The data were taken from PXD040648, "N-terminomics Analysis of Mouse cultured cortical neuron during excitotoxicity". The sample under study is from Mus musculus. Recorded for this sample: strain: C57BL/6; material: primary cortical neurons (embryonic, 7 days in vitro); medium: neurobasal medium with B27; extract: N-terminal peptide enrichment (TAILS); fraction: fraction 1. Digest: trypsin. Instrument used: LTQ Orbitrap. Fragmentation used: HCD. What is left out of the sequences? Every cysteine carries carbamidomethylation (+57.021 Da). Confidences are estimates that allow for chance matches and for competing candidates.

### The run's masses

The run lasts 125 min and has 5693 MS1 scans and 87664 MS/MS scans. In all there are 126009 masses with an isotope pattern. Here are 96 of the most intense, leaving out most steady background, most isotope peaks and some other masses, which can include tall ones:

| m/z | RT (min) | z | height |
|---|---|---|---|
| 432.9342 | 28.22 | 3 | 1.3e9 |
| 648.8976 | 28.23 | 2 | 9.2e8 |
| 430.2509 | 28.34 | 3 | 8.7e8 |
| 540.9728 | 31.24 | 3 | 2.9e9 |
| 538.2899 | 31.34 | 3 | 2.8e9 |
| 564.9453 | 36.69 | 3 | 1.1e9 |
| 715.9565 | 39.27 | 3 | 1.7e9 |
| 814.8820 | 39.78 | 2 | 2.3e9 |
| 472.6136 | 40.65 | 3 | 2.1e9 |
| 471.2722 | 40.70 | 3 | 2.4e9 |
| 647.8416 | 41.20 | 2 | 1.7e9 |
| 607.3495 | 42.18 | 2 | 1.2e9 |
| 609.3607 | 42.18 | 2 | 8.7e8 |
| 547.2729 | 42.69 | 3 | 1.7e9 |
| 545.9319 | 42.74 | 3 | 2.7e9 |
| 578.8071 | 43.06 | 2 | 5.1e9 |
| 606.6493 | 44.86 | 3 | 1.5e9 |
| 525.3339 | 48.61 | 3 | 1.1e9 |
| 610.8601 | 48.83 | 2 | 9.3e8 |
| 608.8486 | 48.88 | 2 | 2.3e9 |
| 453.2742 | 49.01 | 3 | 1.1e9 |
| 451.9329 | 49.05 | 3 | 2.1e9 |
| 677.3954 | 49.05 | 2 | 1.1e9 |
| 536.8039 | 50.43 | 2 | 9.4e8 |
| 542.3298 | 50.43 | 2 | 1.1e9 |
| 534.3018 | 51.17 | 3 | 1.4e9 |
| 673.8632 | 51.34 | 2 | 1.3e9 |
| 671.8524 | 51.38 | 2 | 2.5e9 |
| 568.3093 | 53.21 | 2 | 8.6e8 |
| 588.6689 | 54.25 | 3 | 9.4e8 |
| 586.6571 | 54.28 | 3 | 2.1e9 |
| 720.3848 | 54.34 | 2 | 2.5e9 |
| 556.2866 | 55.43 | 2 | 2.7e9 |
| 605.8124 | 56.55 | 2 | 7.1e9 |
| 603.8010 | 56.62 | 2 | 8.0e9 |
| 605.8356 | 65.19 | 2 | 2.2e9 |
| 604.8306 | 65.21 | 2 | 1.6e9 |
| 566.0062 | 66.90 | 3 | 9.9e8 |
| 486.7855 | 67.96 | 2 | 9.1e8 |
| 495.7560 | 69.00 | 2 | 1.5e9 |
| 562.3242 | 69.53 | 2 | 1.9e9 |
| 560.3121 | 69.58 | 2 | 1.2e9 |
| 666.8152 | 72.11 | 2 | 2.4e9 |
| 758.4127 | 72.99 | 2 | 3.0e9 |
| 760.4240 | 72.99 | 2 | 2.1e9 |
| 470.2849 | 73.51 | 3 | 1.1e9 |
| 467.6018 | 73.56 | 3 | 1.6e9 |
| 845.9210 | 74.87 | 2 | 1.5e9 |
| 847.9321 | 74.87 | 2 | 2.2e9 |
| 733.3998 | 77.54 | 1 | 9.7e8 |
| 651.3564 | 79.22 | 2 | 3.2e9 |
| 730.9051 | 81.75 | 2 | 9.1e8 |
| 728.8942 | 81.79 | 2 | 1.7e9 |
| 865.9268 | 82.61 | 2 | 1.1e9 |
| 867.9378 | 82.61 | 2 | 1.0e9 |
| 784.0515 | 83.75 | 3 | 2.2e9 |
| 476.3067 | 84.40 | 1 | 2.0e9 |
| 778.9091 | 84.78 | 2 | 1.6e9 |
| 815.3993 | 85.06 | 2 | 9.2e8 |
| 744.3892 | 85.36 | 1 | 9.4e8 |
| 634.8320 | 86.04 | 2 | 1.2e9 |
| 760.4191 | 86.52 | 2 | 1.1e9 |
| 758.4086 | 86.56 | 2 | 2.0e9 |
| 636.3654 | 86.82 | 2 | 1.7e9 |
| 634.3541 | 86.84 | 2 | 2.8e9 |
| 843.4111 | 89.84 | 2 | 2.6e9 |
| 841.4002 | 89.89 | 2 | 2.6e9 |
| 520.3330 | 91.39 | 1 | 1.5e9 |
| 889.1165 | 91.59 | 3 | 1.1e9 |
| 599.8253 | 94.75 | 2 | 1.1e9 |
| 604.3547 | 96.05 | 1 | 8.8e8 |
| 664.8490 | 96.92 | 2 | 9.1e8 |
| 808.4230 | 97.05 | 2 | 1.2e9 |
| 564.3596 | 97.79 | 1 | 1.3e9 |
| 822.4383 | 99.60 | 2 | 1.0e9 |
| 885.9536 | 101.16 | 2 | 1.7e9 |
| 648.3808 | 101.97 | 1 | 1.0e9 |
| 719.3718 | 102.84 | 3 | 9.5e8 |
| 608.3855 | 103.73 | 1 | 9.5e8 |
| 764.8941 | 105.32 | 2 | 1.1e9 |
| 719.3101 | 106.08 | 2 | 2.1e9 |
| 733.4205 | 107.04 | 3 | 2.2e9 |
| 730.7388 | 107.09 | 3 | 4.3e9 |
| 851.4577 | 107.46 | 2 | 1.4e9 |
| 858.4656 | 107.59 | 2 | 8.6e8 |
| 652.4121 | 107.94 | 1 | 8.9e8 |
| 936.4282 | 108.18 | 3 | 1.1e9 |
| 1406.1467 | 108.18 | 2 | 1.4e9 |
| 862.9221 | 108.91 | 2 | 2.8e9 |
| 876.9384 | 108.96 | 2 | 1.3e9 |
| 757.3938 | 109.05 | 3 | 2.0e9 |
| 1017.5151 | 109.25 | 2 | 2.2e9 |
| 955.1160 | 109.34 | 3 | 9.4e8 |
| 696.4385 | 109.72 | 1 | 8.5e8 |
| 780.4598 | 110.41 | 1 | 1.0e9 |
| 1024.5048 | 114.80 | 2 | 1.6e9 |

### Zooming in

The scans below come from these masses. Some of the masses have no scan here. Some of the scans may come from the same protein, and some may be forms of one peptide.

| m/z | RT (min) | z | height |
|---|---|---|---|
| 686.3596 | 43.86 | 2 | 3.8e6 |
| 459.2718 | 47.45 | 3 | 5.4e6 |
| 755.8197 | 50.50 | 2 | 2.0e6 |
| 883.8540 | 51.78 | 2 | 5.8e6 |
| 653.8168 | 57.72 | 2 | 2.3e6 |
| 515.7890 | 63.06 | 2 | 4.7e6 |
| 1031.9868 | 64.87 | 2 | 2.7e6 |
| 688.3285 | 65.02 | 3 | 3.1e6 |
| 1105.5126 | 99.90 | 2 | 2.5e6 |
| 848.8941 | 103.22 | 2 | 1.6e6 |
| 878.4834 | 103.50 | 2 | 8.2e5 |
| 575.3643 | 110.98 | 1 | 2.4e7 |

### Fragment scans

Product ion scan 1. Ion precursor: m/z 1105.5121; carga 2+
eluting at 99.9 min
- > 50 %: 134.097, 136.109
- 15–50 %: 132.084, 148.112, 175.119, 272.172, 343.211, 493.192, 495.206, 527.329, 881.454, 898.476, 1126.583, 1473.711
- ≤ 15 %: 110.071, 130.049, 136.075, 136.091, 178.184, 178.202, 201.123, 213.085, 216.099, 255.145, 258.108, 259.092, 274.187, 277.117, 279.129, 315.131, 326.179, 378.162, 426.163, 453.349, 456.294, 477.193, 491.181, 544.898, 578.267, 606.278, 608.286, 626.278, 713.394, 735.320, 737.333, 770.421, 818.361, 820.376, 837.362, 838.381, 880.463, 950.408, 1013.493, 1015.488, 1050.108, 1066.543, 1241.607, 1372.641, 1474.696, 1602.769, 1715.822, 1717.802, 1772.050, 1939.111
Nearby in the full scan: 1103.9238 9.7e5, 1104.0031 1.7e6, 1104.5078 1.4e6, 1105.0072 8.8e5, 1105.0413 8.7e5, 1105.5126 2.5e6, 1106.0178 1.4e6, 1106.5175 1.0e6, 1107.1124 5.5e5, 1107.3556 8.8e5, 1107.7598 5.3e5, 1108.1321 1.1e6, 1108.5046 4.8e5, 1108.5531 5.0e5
Potential peptides: {"(me2+4)-MDTDLETMDLDQGGEALAPR": 0.90}
Annotated peaks: a1 (136.109), y1 (175.119), y2-NH3 (255.145), int(GEA) (258.108), y2 (272.172), b2 (279.129), int(GGEA) (315.131), y3-NH3 (326.179), y3 (343.211), y4 (456.294), b4-H2O (477.193), b4 (495.206), y5 (527.329), b5 (608.286), y7 (713.394), b6 (737.333), y8 (770.421), b7-H2O (820.376), b7 (838.381), y9-H2O (880.463), y9-NH3 (881.454), y9 (898.476), y10 (1013.493), y11 (1126.583), y12 (1241.607), y13 (1372.641), y14 (1473.711), y15 (1602.769), y16 (1715.822)

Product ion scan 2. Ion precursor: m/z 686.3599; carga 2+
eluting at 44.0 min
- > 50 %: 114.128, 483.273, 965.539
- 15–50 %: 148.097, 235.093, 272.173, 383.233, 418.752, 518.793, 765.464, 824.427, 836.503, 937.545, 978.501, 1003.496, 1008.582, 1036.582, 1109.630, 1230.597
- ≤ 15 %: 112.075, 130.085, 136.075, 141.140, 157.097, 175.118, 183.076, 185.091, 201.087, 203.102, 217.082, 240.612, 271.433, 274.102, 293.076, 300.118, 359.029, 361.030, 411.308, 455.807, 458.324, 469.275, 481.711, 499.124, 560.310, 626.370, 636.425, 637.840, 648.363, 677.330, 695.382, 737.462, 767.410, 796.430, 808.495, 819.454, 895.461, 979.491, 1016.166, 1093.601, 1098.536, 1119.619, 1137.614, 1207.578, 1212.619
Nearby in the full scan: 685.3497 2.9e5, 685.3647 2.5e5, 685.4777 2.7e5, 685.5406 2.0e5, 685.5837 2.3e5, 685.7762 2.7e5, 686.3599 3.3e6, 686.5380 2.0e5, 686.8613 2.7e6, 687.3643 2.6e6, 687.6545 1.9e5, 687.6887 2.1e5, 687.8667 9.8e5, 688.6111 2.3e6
Potential peptides: {"(me2)-LIRGPAEAEATTD": 0.90}
Annotated peaks: a1 (114.128), int(AE-H2O) (183.076), int(TT-H2O) (185.091), int(AE) (201.087), int(TT) (203.102), y2-H2O (217.082), y2 (235.093), b7^2 (383.233), b3 (411.308), b8^2 (418.752), b9^2 (483.273), b10^2 (518.793), b11-H2O^2 (560.310), b6 (636.425), a7 (737.462), b7 (765.464), b8 (836.503), a9 (937.545), b9 (965.539), a10 (1008.582), b10 (1036.582), a11 (1109.630), b11-H2O (1119.619), b11 (1137.614), y12 (1230.597)

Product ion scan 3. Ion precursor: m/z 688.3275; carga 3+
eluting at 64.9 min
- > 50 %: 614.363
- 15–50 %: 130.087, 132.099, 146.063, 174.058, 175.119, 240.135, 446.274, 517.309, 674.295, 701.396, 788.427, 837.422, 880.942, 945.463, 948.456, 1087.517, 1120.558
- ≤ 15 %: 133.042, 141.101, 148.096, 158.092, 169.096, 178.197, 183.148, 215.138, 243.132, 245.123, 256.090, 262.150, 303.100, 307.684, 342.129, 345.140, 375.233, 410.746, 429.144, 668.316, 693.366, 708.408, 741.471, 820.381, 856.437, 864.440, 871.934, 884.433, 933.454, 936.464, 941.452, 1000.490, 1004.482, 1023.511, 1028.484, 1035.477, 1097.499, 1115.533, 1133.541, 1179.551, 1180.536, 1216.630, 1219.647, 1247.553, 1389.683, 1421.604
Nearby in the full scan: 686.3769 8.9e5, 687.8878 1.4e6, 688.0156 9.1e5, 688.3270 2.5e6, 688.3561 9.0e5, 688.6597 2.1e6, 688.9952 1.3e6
Potential peptides: {"(ac)-MESGARPIGSSCSSPAALSR": 0.99}
Annotated peaks: immonium C(cam) (133.042), int(PA-CO) (141.101), a1 (146.063), y1-NH3 (158.092), int(PA) (169.096), b1 (174.058), y1 (175.119), int(PAA) (240.135), y2-NH3 (245.123), y2 (262.150), b2 (303.100), y6^2 (307.684), int(ESGA) (345.140), y3 (375.233), b4-H2O (429.144), y4 (446.274), y5 (517.309), y6 (614.363), b6 (674.295), y7 (701.396), y8 (788.427), y17^2 (837.422), a8 (856.437), y18-H2O^2 (871.934), y18^2 (880.942), b8 (884.433), y19-H2O^2 (936.464), b9 (941.452), y19^2 (945.463), y9 (948.456), a10 (1000.490), b10 (1028.484), y10 (1035.477), a11 (1087.517), b11-H2O (1097.499), b11 (1115.533), y12 (1179.551), y14 (1389.683)

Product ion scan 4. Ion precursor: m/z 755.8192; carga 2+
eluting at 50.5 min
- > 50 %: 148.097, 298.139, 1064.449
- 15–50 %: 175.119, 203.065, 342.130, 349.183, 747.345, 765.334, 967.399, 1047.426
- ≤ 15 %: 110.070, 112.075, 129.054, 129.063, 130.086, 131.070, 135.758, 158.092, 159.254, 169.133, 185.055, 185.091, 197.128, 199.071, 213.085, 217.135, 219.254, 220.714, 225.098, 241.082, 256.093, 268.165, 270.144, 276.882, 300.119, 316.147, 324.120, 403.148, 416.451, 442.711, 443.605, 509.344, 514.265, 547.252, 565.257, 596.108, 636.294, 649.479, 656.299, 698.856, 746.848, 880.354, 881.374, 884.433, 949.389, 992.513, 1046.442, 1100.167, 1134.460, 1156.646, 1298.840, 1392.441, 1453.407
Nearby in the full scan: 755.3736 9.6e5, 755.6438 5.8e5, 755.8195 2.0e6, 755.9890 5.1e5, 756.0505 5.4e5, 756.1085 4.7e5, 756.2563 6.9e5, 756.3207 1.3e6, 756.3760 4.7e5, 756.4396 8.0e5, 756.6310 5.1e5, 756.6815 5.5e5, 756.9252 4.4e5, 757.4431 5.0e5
Potential peptides: {"DSLMPSDEASESSR": 0.99}
Annotated peaks: y1-NH3 (158.092), y1 (175.119), b2-H2O (185.055), int(PS) (185.091), b2 (203.065), b3-H2O (298.139), int(PSD) (300.119), b3 (316.147), y3 (349.183), int(SDEA) (403.148), y5-H2O (547.252), y5 (565.257), y6 (636.294), y7 (765.334), y8 (880.354), y9-H2O (949.389), y9 (967.399), y10-H2O (1046.442), y10-NH3 (1047.426), y10 (1064.449)

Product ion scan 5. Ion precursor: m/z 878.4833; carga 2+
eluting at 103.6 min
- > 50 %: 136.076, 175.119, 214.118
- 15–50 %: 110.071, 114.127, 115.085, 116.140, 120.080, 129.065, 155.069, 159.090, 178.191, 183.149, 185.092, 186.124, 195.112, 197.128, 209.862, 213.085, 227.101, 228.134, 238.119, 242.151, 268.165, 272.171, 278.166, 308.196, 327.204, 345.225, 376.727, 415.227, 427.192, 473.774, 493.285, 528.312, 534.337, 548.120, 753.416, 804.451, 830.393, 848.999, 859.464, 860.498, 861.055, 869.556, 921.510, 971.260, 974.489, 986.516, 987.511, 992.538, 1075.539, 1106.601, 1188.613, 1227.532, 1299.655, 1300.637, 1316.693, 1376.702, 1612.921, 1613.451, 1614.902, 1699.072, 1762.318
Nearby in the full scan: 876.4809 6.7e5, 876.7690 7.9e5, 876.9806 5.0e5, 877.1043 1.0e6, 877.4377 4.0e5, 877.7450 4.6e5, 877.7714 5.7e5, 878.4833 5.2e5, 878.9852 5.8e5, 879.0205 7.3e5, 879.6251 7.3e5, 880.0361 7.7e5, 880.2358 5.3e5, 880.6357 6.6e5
Potential peptides: {"(me2)-NALLQLTDSQIADVAR": 0.90}
Annotated peaks: a1 (115.085), y1 (175.119), a2 (186.124), b2 (214.118), b3 (327.204), y3 (345.225), y8 (859.464), y9 (974.489), y10 (1075.539), y11 (1188.613), y12-NH3 (1299.655), y12 (1316.693)

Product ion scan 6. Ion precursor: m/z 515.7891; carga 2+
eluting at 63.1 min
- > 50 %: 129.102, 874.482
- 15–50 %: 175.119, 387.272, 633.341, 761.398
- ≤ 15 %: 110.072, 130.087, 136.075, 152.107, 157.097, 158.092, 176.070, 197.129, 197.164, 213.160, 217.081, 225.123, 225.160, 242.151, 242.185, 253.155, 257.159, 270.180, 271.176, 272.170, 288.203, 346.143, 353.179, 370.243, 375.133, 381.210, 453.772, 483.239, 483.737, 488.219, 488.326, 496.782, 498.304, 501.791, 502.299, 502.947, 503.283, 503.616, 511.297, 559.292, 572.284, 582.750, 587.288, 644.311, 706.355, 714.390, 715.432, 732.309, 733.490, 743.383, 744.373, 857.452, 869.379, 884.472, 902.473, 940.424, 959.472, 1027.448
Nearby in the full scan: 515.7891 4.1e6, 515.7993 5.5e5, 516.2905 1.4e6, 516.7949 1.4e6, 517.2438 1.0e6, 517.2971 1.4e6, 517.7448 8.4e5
Potential peptides: {"(me2)-QLQMDVIR": 0.90}
Annotated peaks: a1 (129.102), b1 (157.097), y1-NH3 (158.092), y1 (175.119), int(VI) (213.160), int(LQ) (242.151), a2 (242.185), b2-NH3 (253.155), b2 (270.180), y2-NH3 (271.176), y2 (288.203), int(MDV) (346.143), a3 (370.243), int(QMD) (375.133), b3-NH3 (381.210), y3 (387.272), int(LQMD) (488.219), y4 (502.299), y5 (633.341), b5 (644.311), b6 (743.383), y6-NH3 (744.373), y6 (761.398), y7-NH3 (857.452), y7 (874.482)

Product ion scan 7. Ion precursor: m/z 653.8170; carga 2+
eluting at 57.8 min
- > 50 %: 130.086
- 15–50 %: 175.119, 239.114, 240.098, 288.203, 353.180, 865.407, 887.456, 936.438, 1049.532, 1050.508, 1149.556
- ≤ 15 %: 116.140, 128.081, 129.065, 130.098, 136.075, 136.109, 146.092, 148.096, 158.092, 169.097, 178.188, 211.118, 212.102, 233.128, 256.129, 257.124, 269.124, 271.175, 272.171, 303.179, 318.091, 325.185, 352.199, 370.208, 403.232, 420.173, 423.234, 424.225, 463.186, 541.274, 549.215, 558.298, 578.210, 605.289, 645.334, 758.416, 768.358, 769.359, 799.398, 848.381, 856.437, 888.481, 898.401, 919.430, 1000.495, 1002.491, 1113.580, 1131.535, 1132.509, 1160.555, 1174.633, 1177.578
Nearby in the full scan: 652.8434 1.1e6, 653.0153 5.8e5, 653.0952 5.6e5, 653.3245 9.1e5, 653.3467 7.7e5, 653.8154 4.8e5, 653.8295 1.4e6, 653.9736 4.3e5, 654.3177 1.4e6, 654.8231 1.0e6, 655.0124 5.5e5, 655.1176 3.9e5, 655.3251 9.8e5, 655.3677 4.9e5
Potential peptides: {"(me2)-EFDELSPSAQR": 0.90}
Annotated peaks: a1 (130.086), y1-NH3 (158.092), y1 (175.119), int(PSA) (256.129), y2 (303.179), b3 (420.173), y5-NH3 (541.274), b4 (549.215), y5 (558.298), y6 (645.334), y7 (758.416), y8 (887.456), y9 (1002.491), y10-H2O (1131.535), b10 (1132.509), y10 (1149.556)

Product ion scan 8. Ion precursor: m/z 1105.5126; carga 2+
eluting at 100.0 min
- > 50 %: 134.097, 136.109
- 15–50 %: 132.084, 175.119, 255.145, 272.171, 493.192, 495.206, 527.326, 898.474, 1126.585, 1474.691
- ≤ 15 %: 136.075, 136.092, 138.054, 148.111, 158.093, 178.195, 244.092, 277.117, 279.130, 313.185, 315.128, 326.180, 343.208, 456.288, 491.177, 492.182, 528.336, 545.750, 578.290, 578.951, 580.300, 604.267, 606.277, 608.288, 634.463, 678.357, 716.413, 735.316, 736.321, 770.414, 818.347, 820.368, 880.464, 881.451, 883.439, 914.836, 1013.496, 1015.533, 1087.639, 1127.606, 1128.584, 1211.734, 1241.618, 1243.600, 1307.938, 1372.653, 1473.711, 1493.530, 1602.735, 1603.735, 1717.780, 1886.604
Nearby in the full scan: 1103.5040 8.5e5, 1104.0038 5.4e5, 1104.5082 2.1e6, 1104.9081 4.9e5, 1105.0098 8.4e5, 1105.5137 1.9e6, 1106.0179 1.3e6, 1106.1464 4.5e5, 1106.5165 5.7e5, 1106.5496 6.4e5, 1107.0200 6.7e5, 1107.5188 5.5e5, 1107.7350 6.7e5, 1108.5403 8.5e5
Same precursor as scan 1 and at about the same time. The peaks in common include scan 1's y8, y9, y10, y11, y12, y13, y14 and y15.
Potential peptides: {"(me2+4)-MDTDLETMDLDQGGEALAPR": 0.90}
Annotated peaks: a1 (136.109), y1-NH3 (158.093), y1 (175.119), int(DQ) (244.092), y2-NH3 (255.145), y2 (272.171), b2 (279.130), int(GGEA) (315.128), y3-NH3 (326.180), y3 (343.208), y4 (456.288), b4 (495.206), y5 (527.326), b5 (608.288), y8 (770.414), b7-H2O (820.368), y9-H2O (880.464), y9-NH3 (881.451), y9 (898.474), y10 (1013.496), y11 (1126.585), y12 (1241.618), y13 (1372.653), y14 (1473.711), y15 (1602.735), y15 M+1 (1603.735)

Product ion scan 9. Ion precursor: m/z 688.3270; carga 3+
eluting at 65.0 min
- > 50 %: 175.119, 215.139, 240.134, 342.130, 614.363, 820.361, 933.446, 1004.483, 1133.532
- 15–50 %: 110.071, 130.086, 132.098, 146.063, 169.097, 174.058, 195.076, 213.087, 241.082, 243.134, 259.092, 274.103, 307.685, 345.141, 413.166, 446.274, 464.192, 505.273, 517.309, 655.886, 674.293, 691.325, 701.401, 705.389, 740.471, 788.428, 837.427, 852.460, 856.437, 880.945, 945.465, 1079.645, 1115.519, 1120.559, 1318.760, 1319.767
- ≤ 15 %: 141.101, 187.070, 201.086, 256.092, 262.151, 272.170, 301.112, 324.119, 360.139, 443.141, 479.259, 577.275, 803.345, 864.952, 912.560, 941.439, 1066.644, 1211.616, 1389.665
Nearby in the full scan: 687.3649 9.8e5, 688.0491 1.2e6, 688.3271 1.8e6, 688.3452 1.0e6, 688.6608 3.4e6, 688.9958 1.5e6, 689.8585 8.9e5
Same precursor as scan 3 and at about the same time. Shared peaks include scan 3's y6, y6^2, y7, y8, y14, y17^2, y18^2 and y19^2.
Potential peptides: {"(ac)-MESGARPIGSSCSSPAALSR": 0.99}
Annotated peaks: a1 (146.063), b1 (174.058), y1 (175.119), int(PAA) (240.134), int(ESG-H2O) (256.092), y2 (262.151), int(ESG) (274.103), y6^2 (307.685), int(ESGA) (345.141), y4 (446.274), y5 (517.309), y6 (614.363), b6 (674.293), y7 (701.401), y8 (788.428), y17^2 (837.427), y18^2 (880.945), b9 (941.439), y19^2 (945.465), b11 (1115.519), y14 (1389.665)

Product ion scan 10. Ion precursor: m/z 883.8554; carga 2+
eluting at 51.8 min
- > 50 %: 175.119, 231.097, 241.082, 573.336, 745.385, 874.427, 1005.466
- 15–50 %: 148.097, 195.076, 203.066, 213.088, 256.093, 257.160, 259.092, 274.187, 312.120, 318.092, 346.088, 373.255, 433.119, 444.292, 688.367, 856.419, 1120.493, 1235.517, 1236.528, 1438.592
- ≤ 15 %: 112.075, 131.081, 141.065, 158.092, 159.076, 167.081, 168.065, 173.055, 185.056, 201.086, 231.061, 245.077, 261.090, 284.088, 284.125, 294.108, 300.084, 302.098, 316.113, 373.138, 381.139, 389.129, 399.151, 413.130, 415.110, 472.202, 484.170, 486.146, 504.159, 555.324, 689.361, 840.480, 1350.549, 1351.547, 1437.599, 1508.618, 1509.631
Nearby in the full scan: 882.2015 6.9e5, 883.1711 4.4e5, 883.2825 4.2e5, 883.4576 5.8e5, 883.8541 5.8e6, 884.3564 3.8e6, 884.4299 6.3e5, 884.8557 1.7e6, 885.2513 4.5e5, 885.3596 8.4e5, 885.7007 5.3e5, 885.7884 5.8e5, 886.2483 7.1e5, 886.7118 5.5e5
Potential peptides: {"EEASDDDMEGDEAVVR": 0.99}
Annotated peaks: int(AS-CO) (131.081), int(AS-H2O) (141.065), y1-NH3 (158.092), int(AS) (159.076), int(GD) (173.055), y1 (175.119), int(SD-H2O) (185.056), int(EA) (201.086), int(SD) (203.066), int(DD) (231.061), a2 (231.097), b2-H2O (241.082), int(DE) (245.077), y2-NH3 (257.160), b2 (259.092), int(ME) (261.090), y2 (274.187), int(EGD-H2O) (284.088), int(SDD-H2O) (300.084), int(EGD) (302.098), b3-H2O (312.120), int(DEA) (316.113), int(SDD) (318.092), int(DDD) (346.088), int(GDEA) (373.138), y3 (373.255), int(ASDD) (389.129), b4-H2O (399.151), int(SDDD) (433.119), y4 (444.292), y5-H2O (555.324), y5 (573.336), y6 (688.367), y7 (745.385), y8-H2O (856.419), y8 (874.427), y9 (1005.466), y10 (1120.493), y11 (1235.517), y11 M+1 (1236.528), y12 (1350.549), y12 M+1 (1351.547), y14 (1508.618), y14 M+1 (1509.631)

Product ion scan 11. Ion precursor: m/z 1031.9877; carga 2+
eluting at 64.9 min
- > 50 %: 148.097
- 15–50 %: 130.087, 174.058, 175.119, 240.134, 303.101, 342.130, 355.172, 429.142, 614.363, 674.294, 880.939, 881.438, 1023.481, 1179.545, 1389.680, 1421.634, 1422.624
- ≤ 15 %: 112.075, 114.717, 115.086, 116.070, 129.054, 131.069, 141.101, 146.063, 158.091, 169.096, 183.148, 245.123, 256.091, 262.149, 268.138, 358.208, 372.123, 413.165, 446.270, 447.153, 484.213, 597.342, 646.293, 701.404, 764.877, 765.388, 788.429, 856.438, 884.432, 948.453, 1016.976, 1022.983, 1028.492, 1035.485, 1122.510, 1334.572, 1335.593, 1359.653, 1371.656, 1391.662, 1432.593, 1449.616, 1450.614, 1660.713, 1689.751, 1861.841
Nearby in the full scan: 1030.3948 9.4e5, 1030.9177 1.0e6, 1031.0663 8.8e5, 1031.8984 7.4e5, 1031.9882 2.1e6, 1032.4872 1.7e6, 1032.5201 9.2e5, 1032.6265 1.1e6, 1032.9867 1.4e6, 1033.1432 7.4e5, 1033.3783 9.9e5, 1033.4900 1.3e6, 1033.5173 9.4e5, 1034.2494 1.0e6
The same neutral mass as scan 3, in a different charge state and at about the same time. The peaks in common include scan 3's y6, y7, y8, y9, y10, y12, y14 and y18^2.
Potential peptides: {"(ac)-MESGARPIGSSCSSPAALSR": 0.99}
Annotated peaks: int(PA-CO) (141.101), a1 (146.063), y1-NH3 (158.091), int(PA) (169.096), b1 (174.058), y1 (175.119), int(PAA) (240.134), y2-NH3 (245.123), y2 (262.149), b2 (303.101), y3-NH3 (358.208), b3-H2O (372.123), b4-H2O (429.142), y4 (446.270), b4 (447.153), y6-NH3 (597.342), y6 (614.363), a6 (646.293), b6 (674.294), y7 (701.404), y15-NH3^2 (764.877), y8 (788.429), a8 (856.438), y18^2 (880.939), y18^2 M+1 (881.438), b8 (884.432), y9 (948.453), precursor-H2O^2 (1022.983), precursor-NH3^2 (1023.481), b10 (1028.492), y10 (1035.485), y11 (1122.510), y12 (1179.545), y14-H2O (1371.656), y14 (1389.680), b14-NH3 (1432.593), b14 (1449.616), b14 M+1 (1450.614)

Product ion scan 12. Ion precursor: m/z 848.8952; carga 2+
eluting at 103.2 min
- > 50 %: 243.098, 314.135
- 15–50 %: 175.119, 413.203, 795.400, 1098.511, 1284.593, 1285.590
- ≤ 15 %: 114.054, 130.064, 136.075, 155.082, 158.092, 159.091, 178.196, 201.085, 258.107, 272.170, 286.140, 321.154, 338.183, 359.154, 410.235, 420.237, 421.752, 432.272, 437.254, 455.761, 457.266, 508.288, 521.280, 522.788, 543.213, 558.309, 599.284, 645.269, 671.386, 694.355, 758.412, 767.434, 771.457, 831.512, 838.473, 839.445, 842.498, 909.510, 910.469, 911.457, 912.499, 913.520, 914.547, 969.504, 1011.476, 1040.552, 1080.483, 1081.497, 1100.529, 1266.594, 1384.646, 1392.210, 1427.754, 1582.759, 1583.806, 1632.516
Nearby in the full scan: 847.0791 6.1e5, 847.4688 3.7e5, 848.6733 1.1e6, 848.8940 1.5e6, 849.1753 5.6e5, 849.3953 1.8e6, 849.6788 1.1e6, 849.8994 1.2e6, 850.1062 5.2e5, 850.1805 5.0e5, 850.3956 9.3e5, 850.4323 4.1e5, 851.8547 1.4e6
Potential peptides: {"(ac)-AEAVWSTDTGEAVYR": 0.99}
Annotated peaks: b1 (114.054), immonium Y (136.075), y1-NH3 (158.092), immonium W (159.091), y1 (175.119), int(EA) (201.085), b2 (243.098), int(GEA) (258.107), a3 (286.140), b3 (314.135), y2-NH3 (321.154), y2 (338.183), int(TGEA) (359.154), b4 (413.203), y3 (437.254), y4 (508.288), b5 (599.284), y6 (694.355), y7 (795.400), y9 (1011.476), y10 (1098.511), y11 (1284.593), y11 M+1 (1285.590)

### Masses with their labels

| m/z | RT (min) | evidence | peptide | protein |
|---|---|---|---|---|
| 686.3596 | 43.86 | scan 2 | (me2)-LIRGPAEAEATTD | Twf1 |
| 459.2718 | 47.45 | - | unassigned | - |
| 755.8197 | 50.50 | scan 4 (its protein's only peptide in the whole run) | DSLMPSDEASESSR | Cacnb3 (rests on one peptide) |
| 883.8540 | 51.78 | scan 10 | EEASDDDMEGDEAVVR | Snrnp200 |
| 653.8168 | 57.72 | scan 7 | (me2)-EFDELSPSAQR | Atp2a2 |
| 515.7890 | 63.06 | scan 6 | (me2)-QLQMDVIR | Twf1 |
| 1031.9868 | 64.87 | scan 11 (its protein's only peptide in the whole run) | (ac)-MESGARPIGSSCSSPAALSR | Rit1 (rests on one peptide) |
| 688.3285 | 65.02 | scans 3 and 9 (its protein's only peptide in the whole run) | (ac)-MESGARPIGSSCSSPAALSR | Rit1 (rests on one peptide) |
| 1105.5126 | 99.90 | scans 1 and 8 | (me2+4)-MDTDLETMDLDQGGEALAPR | Snrnp200 |
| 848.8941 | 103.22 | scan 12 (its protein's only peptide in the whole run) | (ac)-AEAVWSTDTGEAVYR | Mks1 (rests on one peptide) |
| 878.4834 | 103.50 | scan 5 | (me2)-NALLQLTDSQIADVAR | Snrnp200 |
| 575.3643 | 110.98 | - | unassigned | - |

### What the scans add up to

- Scans 1, 5, 8 and 10: 3 peptides of U5 small nuclear ribonucleoprotein 200 kDa helicase (Snrnp200, Q6P4T2). These scans cover residues 222-237, 387-406 and 1994-2009 of its 2136 residues.
- Scans 2 and 6: 2 peptides of Twinfilin-1 (Twf1, Q91YR1). These scans cover residues 286-293 and 338-350 of its 350 residues.